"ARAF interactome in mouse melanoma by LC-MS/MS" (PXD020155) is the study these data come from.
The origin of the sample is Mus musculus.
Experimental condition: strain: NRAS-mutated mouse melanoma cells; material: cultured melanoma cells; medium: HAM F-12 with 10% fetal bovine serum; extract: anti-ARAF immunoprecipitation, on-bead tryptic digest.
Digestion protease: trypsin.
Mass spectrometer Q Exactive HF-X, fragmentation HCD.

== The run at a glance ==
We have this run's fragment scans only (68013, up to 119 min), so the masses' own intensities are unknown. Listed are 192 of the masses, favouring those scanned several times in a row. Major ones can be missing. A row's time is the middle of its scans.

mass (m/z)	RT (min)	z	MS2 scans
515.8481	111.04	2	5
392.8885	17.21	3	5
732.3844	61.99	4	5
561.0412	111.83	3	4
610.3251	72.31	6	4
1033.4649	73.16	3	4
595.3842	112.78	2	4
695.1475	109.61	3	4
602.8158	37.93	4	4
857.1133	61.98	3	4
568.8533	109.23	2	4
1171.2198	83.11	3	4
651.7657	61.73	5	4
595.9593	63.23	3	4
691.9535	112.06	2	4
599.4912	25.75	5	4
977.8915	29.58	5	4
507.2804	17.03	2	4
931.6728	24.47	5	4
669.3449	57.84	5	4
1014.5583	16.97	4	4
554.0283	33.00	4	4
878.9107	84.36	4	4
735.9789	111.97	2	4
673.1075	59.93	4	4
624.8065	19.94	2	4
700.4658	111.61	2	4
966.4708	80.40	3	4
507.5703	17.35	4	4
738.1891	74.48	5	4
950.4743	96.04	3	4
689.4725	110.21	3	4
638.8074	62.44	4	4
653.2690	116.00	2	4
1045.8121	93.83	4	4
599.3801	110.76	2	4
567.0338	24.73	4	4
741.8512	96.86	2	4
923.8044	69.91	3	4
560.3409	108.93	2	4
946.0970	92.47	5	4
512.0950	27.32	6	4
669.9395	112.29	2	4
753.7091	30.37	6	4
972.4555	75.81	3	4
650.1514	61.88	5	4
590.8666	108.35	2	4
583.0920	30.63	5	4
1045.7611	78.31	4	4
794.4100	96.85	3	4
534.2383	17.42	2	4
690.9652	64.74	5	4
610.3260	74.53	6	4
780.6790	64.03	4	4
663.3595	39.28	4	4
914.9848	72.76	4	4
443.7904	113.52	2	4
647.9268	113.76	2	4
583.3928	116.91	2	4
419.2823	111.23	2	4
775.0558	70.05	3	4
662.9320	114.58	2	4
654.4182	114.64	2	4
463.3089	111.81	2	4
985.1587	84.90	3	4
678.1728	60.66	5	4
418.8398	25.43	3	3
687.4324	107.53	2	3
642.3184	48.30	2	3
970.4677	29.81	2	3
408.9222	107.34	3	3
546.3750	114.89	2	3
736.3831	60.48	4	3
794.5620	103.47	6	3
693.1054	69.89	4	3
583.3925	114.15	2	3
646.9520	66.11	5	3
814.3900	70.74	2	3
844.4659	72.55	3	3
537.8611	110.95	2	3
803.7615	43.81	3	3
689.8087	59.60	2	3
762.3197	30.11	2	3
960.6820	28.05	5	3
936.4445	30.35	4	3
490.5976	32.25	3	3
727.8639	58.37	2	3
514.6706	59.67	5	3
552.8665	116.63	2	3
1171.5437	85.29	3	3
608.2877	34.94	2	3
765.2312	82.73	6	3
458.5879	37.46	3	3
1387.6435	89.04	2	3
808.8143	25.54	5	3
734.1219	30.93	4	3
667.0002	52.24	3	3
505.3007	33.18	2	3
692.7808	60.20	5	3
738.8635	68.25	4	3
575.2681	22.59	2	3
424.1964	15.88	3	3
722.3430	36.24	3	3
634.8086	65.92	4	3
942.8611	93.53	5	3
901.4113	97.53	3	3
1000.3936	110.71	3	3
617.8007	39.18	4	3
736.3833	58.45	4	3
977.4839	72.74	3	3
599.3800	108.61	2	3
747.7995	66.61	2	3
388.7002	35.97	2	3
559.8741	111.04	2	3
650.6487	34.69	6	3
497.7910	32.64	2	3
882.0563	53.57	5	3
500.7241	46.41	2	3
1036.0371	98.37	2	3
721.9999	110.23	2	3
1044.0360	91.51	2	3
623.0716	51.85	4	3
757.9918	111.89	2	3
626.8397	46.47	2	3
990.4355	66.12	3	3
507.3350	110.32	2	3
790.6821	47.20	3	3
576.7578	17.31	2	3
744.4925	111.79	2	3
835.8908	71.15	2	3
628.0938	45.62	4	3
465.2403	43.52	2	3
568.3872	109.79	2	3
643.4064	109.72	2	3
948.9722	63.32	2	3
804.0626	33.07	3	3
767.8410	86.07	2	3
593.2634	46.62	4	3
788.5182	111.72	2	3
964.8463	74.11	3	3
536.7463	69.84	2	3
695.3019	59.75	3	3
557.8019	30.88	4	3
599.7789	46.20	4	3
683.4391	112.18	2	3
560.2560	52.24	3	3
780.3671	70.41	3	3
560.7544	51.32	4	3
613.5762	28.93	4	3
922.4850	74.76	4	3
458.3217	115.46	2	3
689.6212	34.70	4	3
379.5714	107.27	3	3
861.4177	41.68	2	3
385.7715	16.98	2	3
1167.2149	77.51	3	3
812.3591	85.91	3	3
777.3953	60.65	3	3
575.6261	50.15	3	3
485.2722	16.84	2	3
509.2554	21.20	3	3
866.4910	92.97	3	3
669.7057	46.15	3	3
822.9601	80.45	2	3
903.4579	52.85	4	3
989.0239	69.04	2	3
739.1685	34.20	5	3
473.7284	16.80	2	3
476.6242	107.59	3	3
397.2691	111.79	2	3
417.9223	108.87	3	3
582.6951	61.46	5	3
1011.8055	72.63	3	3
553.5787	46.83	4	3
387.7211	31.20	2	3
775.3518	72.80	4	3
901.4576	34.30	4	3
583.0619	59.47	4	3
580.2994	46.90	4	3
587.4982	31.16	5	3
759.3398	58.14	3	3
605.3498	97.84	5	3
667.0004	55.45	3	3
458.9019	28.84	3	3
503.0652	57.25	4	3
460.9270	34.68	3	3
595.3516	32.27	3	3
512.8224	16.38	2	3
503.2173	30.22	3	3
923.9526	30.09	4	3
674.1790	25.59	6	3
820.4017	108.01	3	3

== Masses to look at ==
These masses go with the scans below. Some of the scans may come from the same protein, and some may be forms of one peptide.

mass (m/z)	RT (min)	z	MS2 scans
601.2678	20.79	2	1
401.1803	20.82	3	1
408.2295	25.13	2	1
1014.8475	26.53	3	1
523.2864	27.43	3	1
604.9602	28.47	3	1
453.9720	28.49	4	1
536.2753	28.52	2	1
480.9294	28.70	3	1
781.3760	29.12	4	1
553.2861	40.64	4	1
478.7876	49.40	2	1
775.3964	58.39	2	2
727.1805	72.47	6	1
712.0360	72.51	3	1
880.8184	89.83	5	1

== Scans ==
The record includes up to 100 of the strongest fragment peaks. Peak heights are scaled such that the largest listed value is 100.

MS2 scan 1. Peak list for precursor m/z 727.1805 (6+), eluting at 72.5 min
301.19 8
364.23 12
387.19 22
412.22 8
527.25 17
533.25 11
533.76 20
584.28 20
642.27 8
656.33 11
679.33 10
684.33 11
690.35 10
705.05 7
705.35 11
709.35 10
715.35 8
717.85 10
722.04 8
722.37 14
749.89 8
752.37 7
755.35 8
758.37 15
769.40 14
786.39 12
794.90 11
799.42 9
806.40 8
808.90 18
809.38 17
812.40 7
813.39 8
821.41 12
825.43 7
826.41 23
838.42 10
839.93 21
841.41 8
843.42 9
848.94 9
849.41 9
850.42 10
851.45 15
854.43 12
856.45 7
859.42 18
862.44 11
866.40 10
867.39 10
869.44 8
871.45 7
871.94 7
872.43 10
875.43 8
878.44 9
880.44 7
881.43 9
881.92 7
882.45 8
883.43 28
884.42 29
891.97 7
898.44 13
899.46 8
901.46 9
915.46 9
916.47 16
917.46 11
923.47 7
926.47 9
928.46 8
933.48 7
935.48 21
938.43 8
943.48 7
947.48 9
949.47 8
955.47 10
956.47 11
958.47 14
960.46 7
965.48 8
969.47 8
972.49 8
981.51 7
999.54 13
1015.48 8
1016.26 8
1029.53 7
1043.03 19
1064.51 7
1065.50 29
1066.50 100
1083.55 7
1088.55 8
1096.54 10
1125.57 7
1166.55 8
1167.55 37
Peptide candidates: not identified

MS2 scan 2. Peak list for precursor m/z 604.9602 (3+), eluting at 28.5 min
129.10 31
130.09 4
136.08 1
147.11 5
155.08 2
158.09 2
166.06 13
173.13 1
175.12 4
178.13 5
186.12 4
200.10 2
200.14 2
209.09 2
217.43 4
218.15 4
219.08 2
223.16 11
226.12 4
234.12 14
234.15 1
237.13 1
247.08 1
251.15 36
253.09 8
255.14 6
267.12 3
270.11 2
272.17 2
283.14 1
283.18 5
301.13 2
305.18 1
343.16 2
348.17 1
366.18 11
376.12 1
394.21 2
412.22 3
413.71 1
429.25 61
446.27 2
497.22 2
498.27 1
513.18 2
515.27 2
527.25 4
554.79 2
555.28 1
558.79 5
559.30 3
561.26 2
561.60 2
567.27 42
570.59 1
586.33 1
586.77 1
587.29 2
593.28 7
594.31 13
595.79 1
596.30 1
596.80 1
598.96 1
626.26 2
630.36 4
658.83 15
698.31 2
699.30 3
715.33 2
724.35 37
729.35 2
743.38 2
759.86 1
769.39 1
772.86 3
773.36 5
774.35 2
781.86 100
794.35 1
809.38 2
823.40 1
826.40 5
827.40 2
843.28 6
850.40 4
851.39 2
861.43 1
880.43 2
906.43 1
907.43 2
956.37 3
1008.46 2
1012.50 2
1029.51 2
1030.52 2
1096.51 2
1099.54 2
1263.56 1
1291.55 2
Peptide candidates:
- LHDMEASGDARATSVPR - 0.99
Source protein: Serine/threonine-protein kinase WNK2 (Wnk2, Q3UH66)
Matched peaks:
- 175.12: y1
- 272.17: y2
- 186.12: y3^2
- 630.36: y6
- 429.25: y8^2
- 515.27: y10^2
- 558.79: y11^2
- 594.31: y12^2
- 658.83: y13^2
- 724.35: y14^2
- 781.86: y15^2
- 850.40: y16^2
- 567.27: y16^3
- 251.15: b2
- 366.18: b3
- 497.22: b4
- 626.26: b5
- 956.37: b9
- 158.09: y1-NH3
- 255.14: y2-NH3
- 1099.54: y11-NH3
- 772.86: y15-H2O^2
- 773.36: y15-NH3^2
- 348.17: b3-H2O
- 223.16: a2
- 598.96: precursor-H2O^3
- 219.08: internal-DM-CO
- 247.08: internal-DM
- 253.09: internal-HD
- 376.12: internal-DME
- 513.18: internal-HDME

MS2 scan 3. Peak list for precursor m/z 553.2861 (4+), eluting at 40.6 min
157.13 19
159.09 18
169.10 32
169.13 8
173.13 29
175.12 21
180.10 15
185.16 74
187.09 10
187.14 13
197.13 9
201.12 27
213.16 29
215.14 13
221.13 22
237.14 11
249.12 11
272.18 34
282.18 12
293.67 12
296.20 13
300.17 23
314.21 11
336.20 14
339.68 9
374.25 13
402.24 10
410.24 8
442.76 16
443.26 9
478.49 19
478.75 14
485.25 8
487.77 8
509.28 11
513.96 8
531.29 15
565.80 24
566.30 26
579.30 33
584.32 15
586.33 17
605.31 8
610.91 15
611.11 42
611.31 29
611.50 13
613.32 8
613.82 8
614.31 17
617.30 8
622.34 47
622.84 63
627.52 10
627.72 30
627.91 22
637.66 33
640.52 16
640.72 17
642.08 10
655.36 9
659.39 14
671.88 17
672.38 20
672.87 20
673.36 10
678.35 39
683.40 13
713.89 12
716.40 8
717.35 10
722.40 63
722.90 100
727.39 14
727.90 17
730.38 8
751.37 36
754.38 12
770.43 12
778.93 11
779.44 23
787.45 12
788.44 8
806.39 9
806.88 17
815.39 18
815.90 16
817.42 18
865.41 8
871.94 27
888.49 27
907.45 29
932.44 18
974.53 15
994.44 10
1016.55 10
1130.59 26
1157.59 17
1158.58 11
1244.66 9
Peptide candidates:
- IWPALQSQEPKDSGSPDKAR - 0.99
Source protein: Serine/threonine-protein kinase WNK2 (Wnk2, Q3UH66)
Matched peaks:
- 175.12: y1
- 374.25: y3
- 586.33: y5
- 293.67: y5^2
- 673.36: y6
- 730.38: y7
- 817.42: y8
- 932.44: y9
- 1157.59: y11
- 579.30: y11^2
- 751.37: y14^2
- 815.39: y15^2
- 871.94: y16^2
- 907.45: y17^2
- 605.31: y17^3
- 637.66: y18^3
- 478.49: y18^4
- 300.17: b2
- 655.36: y6-H2O
- 806.39: y15-H2O^2
- 806.88: y15-NH3^2
- 272.18: a2
- 282.18: internal-PAL
- 410.24: internal-PALQ
- 159.09: Imm-W
- 478.75: y18^4 isotope
Likely interfering peptide: VLTVINQTQKENLR, 3+, precursor 552.65. Ions: b2 213.16, b3 314.21, y3 402.24, y4 531.29, y7 888.49, y8 1016.55, y9 1130.59

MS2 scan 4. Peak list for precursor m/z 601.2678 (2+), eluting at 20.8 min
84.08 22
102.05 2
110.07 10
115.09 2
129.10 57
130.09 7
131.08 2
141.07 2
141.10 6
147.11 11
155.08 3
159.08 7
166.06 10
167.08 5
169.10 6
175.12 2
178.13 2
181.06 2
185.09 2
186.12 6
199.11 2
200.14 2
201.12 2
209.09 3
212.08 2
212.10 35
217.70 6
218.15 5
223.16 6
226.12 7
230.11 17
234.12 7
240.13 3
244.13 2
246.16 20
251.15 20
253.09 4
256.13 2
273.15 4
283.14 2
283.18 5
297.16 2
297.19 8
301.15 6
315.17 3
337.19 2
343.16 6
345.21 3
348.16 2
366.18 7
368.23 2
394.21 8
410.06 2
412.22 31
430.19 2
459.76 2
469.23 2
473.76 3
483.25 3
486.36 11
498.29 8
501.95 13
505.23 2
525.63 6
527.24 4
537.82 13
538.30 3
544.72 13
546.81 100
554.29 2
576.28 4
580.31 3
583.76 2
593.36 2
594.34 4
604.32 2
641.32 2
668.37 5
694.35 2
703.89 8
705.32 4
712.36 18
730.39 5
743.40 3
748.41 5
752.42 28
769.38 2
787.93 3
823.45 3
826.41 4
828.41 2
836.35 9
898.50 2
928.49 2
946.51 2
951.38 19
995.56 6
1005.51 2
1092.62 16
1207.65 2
Against scan 2, the neutral mass is about 611.34 Da lighter. The peaks in common include scan 2's b2, b3 and y1. Shifted by that mass, divided by the ion's charge: that scan's y16^2 to 544.72 (y10^2 here).
Peptide candidates:
- LHDMEASGDAR - 0.99
Source protein: Serine/threonine-protein kinase WNK2 (Wnk2, Q3UH66)
Matched peaks:
- 175.12: y1
- 246.16: y2
- 505.23: y5
- 576.28: y6
- 705.32: y7
- 836.35: y8
- 951.38: y9
- 544.72: y10^2
- 251.15: b2
- 366.18: b3
- 348.16: b3-H2O
- 223.16: a2
- 102.05: Imm-E
- 110.07: Imm-H
Likely interfering peptide: ASAAPAKDPPARTAPGPTK, 3+, precursor 602.00. Ions: y1 147.11, b2 159.08, b3 230.11, b4 301.15, y3 345.21, b8 712.36, y10 995.56, y11 1092.62, y12 1207.65

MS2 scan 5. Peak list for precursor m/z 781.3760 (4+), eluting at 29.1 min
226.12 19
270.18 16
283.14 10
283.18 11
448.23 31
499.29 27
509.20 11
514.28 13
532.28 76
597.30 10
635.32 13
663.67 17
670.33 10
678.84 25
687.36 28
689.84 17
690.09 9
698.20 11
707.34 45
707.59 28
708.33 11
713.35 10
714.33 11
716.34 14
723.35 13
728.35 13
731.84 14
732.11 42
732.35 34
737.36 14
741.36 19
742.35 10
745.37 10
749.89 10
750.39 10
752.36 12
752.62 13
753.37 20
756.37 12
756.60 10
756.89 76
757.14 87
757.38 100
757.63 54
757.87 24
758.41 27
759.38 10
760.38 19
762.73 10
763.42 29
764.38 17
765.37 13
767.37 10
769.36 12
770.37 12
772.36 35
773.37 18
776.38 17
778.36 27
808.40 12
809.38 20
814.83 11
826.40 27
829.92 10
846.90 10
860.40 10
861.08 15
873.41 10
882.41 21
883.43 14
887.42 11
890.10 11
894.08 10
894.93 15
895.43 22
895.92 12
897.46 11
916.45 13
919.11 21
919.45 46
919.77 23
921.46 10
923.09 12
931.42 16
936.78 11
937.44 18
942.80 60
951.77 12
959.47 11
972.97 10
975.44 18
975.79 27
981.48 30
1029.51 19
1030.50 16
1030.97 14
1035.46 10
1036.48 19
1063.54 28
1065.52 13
Peptide candidates:
- VVASS[Phospho]TGHLSDSSRGPPTKDPAHASTPPGTK - 0.20
- VVASSTGHLS[Phospho]DSSRGPPTKDPAHASTPPGTK - 0.20
- VVAS[Phospho]STGHLSDSSRGPPTKDPAHASTPPGTK - 0.15
- VVASSTGHLSDS[Phospho]SRGPPTKDPAHASTPPGTK - 0.10
- anything else - 0.35
Source protein: a variant or close relative of Serine/threonine-protein kinase WNK2 (Wnk2, Q3UH66), if the peptide is right
Matched peaks under the best match:
- 499.29: y5
- 687.36: y7
- 758.41: y8
- 448.23: y9^2
- 1063.54: y11
- 532.28: y11^2
- 829.92: y17^2
- 663.67: y20^3
- 951.77: y28^3
- 975.44: y29^3
- 731.84: y29^4
- 756.60: y30^4
- 270.18: b3
- 972.97: b19^2
- 670.33: y7-NH3
- 741.36: y8-NH3
- 921.46: b10-H3PO4
- 1036.48: b11-H3PO4
- 981.48: b20-H3PO4^2
- 1065.52: b22-H3PO4^2
- 756.89: precursor-H3PO4^4
- 757.14: precursor-H3PO4^4 isotope

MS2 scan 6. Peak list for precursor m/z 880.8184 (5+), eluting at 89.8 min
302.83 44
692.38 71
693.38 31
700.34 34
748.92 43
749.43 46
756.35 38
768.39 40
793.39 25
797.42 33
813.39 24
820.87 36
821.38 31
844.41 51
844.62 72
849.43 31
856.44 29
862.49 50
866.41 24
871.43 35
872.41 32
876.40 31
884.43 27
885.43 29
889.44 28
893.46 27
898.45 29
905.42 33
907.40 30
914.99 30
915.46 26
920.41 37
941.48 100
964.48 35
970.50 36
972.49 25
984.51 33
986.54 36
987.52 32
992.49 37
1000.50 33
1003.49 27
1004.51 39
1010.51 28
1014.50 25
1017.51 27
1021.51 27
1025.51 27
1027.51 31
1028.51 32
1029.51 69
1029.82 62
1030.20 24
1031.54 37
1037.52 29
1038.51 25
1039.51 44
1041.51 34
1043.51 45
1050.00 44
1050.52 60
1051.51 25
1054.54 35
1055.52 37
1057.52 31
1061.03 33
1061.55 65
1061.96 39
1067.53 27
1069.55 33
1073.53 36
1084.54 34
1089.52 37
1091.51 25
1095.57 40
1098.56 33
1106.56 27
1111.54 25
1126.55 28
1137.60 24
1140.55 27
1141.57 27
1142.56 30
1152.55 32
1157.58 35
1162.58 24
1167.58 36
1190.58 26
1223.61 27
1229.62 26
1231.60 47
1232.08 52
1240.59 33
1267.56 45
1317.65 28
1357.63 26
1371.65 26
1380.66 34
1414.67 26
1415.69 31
Peptide candidates:
- GKPKDNGAIEFTFDLEKETPDEVAQEMIDSGFFHESDVK - 0.90
Source protein: Serine/threonine-protein kinase WNK2 (Wnk2, Q3UH66)
Matched peaks:
- 1152.55: y10
- 1267.56: y11
- 1380.66: y12
- 756.35: y13^2
- 820.87: y14^2
- 920.41: y16^2
- 768.39: b8
- 1010.51: b10
- 1157.58: b11
- 1061.03: b19^2
- 1231.60: b22^2
- 821.38: b22^3
- 876.40: y15-NH3^2
- 1140.55: b11-NH3
- 1371.65: b25-H2O^2
- 1061.55: b19^2 isotope

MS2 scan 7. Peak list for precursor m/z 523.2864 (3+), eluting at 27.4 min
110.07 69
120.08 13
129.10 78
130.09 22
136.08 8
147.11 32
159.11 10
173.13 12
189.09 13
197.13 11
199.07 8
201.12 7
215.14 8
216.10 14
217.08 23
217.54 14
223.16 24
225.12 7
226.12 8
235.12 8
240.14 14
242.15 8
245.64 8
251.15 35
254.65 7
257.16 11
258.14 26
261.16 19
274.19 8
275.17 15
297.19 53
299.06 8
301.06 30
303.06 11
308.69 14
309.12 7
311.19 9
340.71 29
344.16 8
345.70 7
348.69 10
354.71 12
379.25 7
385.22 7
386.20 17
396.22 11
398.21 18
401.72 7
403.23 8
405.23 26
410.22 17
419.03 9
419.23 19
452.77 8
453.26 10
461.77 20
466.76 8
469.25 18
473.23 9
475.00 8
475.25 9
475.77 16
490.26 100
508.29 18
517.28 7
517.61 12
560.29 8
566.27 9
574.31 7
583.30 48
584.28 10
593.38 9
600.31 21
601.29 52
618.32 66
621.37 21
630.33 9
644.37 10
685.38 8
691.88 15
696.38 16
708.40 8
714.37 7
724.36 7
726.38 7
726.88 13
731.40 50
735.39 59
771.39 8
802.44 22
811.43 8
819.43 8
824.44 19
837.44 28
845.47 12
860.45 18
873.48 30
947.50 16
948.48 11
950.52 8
Peptide candidates:
- HLKEISELQSQQK - 0.99
Source protein: Serine/threonine-protein kinase WNK2 (Wnk2, Q3UH66)
Matched peaks:
- 147.11: y1
- 275.17: y2
- 403.23: y3
- 490.26: y4
- 618.32: y5
- 731.40: y6
- 860.45: y7
- 251.15: b2
- 379.25: b3
- 508.29: b4
- 254.65: b4^2
- 621.37: b5
- 311.19: b5^2
- 708.40: b6
- 354.71: b6^2
- 837.44: b7
- 419.23: b7^2
- 950.52: b8
- 475.77: b8^2
- 129.10: y1-H2O
- 130.09: y1-NH3
- 257.16: y2-H2O
- 258.14: y2-NH3
- 385.22: y3-H2O
- 386.20: y3-NH3
- 473.23: y4-NH3
- 600.31: y5-H2O
- 601.29: y5-NH3
- 714.37: y6-NH3
- 245.64: b4-H2O^2
- 345.70: b6-H2O^2
- 819.43: b7-H2O
- 410.22: b7-H2O^2
- 466.76: b8-H2O^2
- 574.31: b10-H2O^2
- 223.16: a2
- 593.38: a5
- 517.28: precursor-H2O^3
- 517.61: precursor-NH3^3
- 173.13: internal-IS-CO
- 189.09: internal-SE-CO
- 199.07: internal-SE-H2O
- 201.12: internal-IS
- 216.10: internal-QS
- 217.08: internal-SE
- 242.15: internal-LQ
- 344.16: internal-QSQ
- 110.07: Imm-H

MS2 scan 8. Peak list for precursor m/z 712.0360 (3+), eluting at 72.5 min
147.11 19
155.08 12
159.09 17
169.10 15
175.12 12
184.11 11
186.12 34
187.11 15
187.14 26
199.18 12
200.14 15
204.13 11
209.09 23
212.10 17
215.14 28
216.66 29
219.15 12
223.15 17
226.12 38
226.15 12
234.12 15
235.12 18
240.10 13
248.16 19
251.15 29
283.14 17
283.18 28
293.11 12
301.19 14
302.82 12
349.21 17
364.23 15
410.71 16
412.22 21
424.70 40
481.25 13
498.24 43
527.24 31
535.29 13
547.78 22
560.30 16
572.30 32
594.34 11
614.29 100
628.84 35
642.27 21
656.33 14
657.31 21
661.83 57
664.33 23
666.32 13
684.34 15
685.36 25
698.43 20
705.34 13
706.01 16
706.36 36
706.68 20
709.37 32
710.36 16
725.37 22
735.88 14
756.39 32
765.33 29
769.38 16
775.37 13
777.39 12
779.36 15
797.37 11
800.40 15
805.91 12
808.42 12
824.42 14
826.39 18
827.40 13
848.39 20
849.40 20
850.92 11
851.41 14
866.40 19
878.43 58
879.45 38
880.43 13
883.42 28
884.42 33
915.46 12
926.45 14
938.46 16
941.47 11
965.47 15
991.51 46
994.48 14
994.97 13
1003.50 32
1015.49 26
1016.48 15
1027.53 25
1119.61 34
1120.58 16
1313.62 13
Peptide candidates:
- KGTFTDDLHKLVDEWTTK - 0.90
Source protein: Serine/threonine-protein kinase WNK2 (Wnk2, Q3UH66)
Matched peaks:
- 147.11: y1
- 248.16: y2
- 349.21: y3
- 664.33: y5
- 779.36: y6
- 991.51: y8
- 1119.61: y9
- 560.30: y9^2
- 850.92: y14^2
- 1003.50: y17^2
- 186.12: b2
- 535.29: b5
- 765.33: b7
- 878.43: b8
- 1015.49: b9
- 572.30: b10^2
- 628.84: b11^2
- 735.88: b13^2
- 800.40: b14^2
- 994.48: b17^2
- 915.46: y15-H2O^2
- 994.97: y17-NH3^2
- 169.10: b2-NH3
- 706.36: precursor-NH3^3
- 159.09: Imm-W

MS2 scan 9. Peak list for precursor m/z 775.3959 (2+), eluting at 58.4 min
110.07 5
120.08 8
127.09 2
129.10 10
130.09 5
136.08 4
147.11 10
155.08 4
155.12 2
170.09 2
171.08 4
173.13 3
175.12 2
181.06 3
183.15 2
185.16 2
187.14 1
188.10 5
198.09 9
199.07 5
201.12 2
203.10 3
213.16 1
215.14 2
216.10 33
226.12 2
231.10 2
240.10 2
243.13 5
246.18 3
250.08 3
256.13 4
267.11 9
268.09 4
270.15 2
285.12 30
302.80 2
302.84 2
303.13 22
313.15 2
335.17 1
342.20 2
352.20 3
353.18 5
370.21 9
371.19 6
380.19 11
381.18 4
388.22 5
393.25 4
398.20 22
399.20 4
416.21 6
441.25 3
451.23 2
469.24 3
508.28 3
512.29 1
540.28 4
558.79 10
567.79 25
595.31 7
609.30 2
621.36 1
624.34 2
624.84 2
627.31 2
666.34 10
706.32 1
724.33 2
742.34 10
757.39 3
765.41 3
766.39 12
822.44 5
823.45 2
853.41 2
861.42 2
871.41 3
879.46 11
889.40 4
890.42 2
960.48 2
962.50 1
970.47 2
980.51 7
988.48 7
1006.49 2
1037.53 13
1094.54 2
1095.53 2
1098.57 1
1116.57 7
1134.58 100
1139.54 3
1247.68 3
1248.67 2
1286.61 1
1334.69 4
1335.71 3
Peptide candidates:
- QSSLPGTGGVASDFVK - 0.98
Source protein: Serine/threonine-protein kinase WNK2 (Wnk2, Q3UH66)
Matched peaks:
- 147.11: y1
- 246.18: y2
- 393.25: y3
- 508.28: y4
- 595.31: y5
- 666.34: y6
- 765.41: y7
- 822.44: y8
- 879.46: y9
- 980.51: y10
- 1037.53: y11
- 1134.58: y12
- 567.79: y12^2
- 624.34: y13^2
- 1334.69: y14
- 216.10: b2
- 303.13: b3
- 416.21: b4
- 129.10: y1-H2O
- 130.09: y1-NH3
- 962.50: y10-H2O
- 1116.57: y12-H2O
- 558.79: y12-H2O^2
- 198.09: b2-H2O
- 199.07: b2-NH3
- 285.12: b3-H2O
- 398.20: b4-H2O
- 1139.54: b13-H2O
- 1286.61: b14-H2O
- 188.10: a2
- 388.22: a4
- 766.39: precursor-H2O^2
- 127.09: internal-PG-CO
- 155.08: internal-PG
- 173.13: internal-SL-CO
- 201.12: internal-SL
- 256.13: internal-PGT
- 313.15: internal-PGTG
- 469.24: internal-PGTGGV
- 120.08: Imm-F
- 624.84: y13^2 isotope

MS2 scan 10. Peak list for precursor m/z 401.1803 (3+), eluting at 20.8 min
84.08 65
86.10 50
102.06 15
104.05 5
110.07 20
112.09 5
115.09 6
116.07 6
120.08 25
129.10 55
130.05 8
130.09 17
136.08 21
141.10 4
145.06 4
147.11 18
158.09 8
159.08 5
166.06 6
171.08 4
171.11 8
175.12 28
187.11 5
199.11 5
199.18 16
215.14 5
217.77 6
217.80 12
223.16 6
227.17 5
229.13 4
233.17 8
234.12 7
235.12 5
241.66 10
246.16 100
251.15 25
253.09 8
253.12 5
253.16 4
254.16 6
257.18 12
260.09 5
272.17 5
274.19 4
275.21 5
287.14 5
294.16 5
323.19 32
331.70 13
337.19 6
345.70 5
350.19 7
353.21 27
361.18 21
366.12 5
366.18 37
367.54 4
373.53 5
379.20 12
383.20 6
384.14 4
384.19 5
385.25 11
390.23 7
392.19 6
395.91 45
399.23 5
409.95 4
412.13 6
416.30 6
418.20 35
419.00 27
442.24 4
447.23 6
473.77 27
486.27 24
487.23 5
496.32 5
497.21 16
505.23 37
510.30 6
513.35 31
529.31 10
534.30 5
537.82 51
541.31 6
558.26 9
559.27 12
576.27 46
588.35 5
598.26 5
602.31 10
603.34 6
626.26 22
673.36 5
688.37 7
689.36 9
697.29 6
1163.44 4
Same neutral mass as scan 4, at another charge and at about the same time. Shared peaks include that scan's b2, b3, y1, y2, y5 and y6.
Peptide candidates:
- LHDMEASGDAR - 0.99
Source protein: Serine/threonine-protein kinase WNK2 (Wnk2, Q3UH66)
Matched peaks:
- 175.12: y1
- 246.16: y2
- 361.18: y3
- 418.20: y4
- 505.23: y5
- 253.12: y5^2
- 576.27: y6
- 251.15: b2
- 366.18: b3
- 497.21: b4
- 626.26: b5
- 697.29: b6
- 158.09: y1-NH3
- 229.13: y2-NH3
- 487.23: y5-H2O
- 558.26: y6-H2O
- 223.16: a2
- 260.09: internal-SGD
- 86.10: Imm-L/I
- 102.06: Imm-E
- 104.05: Imm-M
- 110.07: Imm-H
- 112.09: Imm-R-NH3

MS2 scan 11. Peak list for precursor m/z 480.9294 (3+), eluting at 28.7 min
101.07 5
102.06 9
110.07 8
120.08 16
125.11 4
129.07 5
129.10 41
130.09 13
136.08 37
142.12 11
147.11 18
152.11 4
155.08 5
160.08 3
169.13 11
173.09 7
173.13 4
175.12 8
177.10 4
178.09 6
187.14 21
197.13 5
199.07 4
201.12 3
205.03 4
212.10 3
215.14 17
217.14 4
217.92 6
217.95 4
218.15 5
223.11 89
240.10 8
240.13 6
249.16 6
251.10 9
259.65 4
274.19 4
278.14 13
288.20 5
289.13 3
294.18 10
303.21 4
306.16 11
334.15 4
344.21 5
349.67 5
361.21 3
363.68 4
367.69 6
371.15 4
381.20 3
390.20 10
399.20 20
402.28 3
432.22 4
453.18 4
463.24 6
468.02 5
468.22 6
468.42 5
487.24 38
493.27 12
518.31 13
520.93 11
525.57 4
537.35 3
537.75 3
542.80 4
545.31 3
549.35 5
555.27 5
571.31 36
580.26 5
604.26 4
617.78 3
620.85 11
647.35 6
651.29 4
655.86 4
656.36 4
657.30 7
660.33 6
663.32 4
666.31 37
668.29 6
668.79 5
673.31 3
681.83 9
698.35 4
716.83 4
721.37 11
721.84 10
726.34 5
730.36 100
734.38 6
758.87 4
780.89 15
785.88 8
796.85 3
Peptide candidates:
- EAVGVYRSPIHGR - 0.50
- anything else - 0.50
Source protein: Histone-lysine N-methyltransferase 2A (Kmt2a, P55200), if the peptide is right
Matched peaks:
- 175.12: y1
- 493.27: y8^2
- 542.80: y9^2
- 571.31: y10^2
- 620.85: y11^2
- 656.36: y12^2
- 102.06: a1
- 173.09: a2
- 110.07: Imm-H
- 136.08: Imm-Y

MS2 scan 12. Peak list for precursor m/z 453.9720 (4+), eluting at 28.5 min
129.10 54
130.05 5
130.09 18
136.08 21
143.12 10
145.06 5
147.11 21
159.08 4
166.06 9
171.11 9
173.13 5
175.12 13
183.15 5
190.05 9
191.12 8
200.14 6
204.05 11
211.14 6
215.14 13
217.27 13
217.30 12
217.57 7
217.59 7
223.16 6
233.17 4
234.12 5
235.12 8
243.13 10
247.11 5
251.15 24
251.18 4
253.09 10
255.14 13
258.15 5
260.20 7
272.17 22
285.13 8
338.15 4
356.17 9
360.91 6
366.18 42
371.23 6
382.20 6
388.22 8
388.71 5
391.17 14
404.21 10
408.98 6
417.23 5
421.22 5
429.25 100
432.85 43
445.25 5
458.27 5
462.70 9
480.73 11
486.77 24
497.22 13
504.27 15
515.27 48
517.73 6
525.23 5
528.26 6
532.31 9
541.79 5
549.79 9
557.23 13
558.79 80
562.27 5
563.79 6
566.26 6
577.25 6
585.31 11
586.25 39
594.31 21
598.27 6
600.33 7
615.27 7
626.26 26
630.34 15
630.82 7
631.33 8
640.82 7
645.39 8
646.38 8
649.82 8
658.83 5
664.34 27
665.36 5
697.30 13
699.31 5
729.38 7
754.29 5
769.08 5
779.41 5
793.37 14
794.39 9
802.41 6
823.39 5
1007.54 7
The same neutral mass as scan 2, at another charge and at about the same time. Shared peaks include scan 2's b5, y1, y2, y8^2, y10^2, y11^2, y12^2 and y13^2.
Peptide candidates:
- LHDMEASGDARATSVPR - 0.99
Source protein: Serine/threonine-protein kinase WNK2 (Wnk2, Q3UH66)
Matched peaks:
- 175.12: y1
- 272.17: y2
- 458.27: y4
- 429.25: y8^2
- 486.77: y9^2
- 515.27: y10^2
- 558.79: y11^2
- 594.31: y12^2
- 658.83: y13^2
- 251.15: b2
- 366.18: b3
- 497.22: b4
- 626.26: b5
- 697.30: b6
- 255.14: y2-NH3
- 549.79: y11-H2O^2
- 585.31: y12-H2O^2
- 649.82: y13-H2O^2
- 223.16: a2
- 598.27: a5

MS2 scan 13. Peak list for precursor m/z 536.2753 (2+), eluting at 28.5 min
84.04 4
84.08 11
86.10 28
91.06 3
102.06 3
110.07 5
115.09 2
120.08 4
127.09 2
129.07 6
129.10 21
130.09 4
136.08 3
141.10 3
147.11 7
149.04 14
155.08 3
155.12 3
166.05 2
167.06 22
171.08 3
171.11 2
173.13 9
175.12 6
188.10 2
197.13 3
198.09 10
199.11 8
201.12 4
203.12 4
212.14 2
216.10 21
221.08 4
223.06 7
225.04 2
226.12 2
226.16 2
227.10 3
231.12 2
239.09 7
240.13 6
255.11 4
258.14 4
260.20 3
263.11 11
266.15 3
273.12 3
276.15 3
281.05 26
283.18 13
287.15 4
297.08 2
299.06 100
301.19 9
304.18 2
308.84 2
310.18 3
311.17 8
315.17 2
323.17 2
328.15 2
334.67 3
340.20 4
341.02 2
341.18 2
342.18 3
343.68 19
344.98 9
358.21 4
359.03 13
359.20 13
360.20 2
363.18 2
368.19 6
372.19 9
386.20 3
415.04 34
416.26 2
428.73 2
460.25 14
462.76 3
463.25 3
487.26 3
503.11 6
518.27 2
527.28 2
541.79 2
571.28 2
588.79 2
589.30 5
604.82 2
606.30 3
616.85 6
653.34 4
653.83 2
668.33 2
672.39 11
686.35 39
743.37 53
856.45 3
Peptide candidates:
- AGSLGPETPSR - 0.99
Source protein: Serine/threonine-protein kinase WNK2 (Wnk2, Q3UH66)
Matched peaks:
- 175.12: y1
- 359.20: y3
- 460.25: y4
- 589.30: y5
- 686.35: y6
- 343.68: y6^2
- 743.37: y7
- 372.19: y7^2
- 856.45: y8
- 428.73: y8^2
- 129.07: b2
- 216.10: b3
- 386.20: b5
- 342.18: y3-NH3
- 571.28: y5-H2O
- 668.33: y6-H2O
- 334.67: y6-H2O^2
- 363.18: y7-H2O^2
- 198.09: b3-H2O
- 311.17: b4-H2O
- 368.19: b5-H2O
- 188.10: a3
- 358.21: a5
- 240.13: internal-GSL-H2O
- 258.14: internal-GSL
- 315.17: internal-GSLG
- 328.15: internal-PET
- 84.04: Imm-E-H2O
- 86.10: Imm-L/I
- 102.06: Imm-E

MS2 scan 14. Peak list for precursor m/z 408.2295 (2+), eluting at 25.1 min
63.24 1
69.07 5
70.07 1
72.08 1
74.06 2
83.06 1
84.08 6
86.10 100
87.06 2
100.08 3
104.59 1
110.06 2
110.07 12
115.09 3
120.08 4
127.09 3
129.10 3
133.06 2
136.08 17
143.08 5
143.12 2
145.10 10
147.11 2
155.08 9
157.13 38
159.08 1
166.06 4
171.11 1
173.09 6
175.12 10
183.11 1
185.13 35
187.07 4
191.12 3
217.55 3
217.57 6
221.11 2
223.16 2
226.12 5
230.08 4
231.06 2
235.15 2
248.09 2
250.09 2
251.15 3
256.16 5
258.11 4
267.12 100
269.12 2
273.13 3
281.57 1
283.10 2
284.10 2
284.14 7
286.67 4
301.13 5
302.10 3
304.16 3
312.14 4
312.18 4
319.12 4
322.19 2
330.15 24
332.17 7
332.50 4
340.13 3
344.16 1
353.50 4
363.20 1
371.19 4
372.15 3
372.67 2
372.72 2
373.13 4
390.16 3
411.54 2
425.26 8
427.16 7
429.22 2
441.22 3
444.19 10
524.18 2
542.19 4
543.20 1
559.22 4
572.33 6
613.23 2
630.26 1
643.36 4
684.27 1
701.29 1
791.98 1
Peptide candidates:
- ATAFLHR - 0.98
Source protein: Serine/threonine-protein kinase WNK2 (Wnk2, Q3UH66)
Matched peaks:
- 175.12: y1
- 312.18: y2
- 425.26: y3
- 572.33: y4
- 286.67: y4^2
- 643.36: y5
- 322.19: y5^2
- 372.72: y6^2
- 173.09: b2
- 155.08: b2-H2O
- 226.12: b3-H2O
- 145.10: a2
- 74.06: Imm-T
- 86.10: Imm-L/I
- 110.07: Imm-H
- 120.08: Imm-F

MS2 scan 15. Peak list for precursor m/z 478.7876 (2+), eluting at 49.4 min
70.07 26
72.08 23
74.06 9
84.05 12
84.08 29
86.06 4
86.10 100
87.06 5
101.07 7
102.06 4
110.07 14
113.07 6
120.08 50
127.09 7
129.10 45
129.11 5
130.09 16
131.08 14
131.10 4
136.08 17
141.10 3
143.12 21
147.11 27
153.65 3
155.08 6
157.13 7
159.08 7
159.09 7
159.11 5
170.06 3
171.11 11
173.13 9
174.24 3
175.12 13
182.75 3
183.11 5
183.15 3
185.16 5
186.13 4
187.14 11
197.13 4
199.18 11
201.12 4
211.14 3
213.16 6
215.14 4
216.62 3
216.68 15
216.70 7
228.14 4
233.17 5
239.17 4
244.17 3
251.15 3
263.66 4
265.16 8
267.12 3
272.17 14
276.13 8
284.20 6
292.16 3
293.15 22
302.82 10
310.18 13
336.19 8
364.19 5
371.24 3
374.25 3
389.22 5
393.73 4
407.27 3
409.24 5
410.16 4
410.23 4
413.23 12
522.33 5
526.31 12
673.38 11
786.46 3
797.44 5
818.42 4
Peptide candidates:
- GLLFLHTR - 0.95
Source protein: Serine/threonine-protein kinase WNK2 (Wnk2, Q3UH66)
Matched peaks:
- 175.12: y1
- 413.23: y3
- 526.31: y4
- 263.66: y4^2
- 673.38: y5
- 786.46: y6
- 393.73: y6^2
- 171.11: b2
- 284.20: b3
- 143.12: a2
- 74.06: Imm-T
- 86.10: Imm-L/I
- 110.07: Imm-H
- 120.08: Imm-F
- 129.11: Imm-R

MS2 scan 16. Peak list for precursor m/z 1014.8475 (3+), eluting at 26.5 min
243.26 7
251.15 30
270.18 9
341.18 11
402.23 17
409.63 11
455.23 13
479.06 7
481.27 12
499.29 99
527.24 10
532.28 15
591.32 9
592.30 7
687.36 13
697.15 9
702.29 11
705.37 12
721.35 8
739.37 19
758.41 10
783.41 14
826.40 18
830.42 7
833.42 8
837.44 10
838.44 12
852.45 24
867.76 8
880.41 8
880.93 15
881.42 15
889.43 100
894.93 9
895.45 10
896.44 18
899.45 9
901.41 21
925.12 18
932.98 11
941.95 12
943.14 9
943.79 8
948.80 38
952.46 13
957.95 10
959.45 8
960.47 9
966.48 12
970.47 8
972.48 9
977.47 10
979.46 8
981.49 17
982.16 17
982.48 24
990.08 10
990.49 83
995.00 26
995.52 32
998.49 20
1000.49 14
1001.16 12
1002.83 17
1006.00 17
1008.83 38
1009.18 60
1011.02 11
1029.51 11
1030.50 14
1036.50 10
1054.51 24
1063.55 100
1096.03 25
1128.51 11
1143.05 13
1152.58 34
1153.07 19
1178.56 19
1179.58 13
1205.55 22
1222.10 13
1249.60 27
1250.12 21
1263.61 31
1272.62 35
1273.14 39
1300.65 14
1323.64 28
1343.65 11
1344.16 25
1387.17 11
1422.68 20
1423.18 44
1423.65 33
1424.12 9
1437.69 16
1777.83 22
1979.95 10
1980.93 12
Peptide candidates:
- VVASSTGHLSDSSRGPPTKDPAHASTPPGTK - 0.99
Source protein: a variant or close relative of Serine/threonine-protein kinase WNK2 (Wnk2, Q3UH66)
Matched peaks:
- 402.23: y4
- 499.29: y5
- 687.36: y7
- 758.41: y8
- 895.45: y9
- 966.48: y10
- 1063.55: y11
- 532.28: y11^2
- 1178.56: y12
- 995.00: y20^2
- 1096.03: y22^2
- 1152.58: y23^2
- 1249.60: y25^2
- 1343.65: y27^2
- 1387.17: y28^2
- 925.12: y28^3
- 1422.68: y29^2
- 270.18: b3
- 739.37: b8
- 852.45: b9
- 1054.51: b11
- 721.35: b15^2
- 932.98: b19^2
- 1979.95: b20
- 990.49: b20^2
- 1143.05: b23^2
- 1222.10: b25^2
- 1272.62: b26^2
- 481.27: y5-H2O
- 899.45: y18-NH3^2
- 1036.50: b11-H2O
- 1423.65: b15-H2O
- 981.49: b20-H2O^2
- 1030.50: b21-NH3^2
- 1263.61: b26-H2O^2
- 1008.83: precursor-H2O^3
- 1009.18: precursor-NH3^3
- 251.15: internal-HL
- 341.18: internal-KDP
- 1344.16: y27^2 isotope
- 1423.18: y29^2 isotope

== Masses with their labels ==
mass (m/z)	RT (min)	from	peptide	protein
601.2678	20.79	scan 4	LHDMEASGDAR	Wnk2
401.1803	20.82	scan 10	LHDMEASGDAR	Wnk2
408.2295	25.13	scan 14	ATAFLHR	Wnk2
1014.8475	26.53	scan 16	VVASSTGHLSDSSRGPPTKDPAHASTPPGTK	a variant or close relative of Wnk2
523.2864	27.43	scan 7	HLKEISELQSQQK	Wnk2
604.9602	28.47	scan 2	LHDMEASGDARATSVPR	Wnk2
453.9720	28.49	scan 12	LHDMEASGDARATSVPR	Wnk2
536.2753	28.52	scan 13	AGSLGPETPSR	Wnk2
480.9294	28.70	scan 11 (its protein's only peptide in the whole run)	EAVGVYRSPIHGR (uncertain)	Kmt2a, if the peptide is right (rests on one peptide)
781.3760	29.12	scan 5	VVASS[Phospho]TGHLSDSSRGPPTKDPAHASTPPGTK (only a guess)	a variant or close relative of Wnk2, if the peptide is right
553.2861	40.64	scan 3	IWPALQSQEPKDSGSPDKAR	Wnk2
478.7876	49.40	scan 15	GLLFLHTR	Wnk2
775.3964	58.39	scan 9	QSSLPGTGGVASDFVK	Wnk2
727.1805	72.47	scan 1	unknown	-
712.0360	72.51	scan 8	KGTFTDDLHKLVDEWTTK	Wnk2
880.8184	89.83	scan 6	GKPKDNGAIEFTFDLEKETPDEVAQEMIDSGFFHESDVK	Wnk2

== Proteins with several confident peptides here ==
- Scans 2, 3, 4, 6, 7, 8, 9, 10, 12, 13, 14, 15 and 16: 11 peptides of Serine/threonine-protein kinase WNK2 (Wnk2, Q3UH66) or of its close relatives. Scan 5 may belong here too.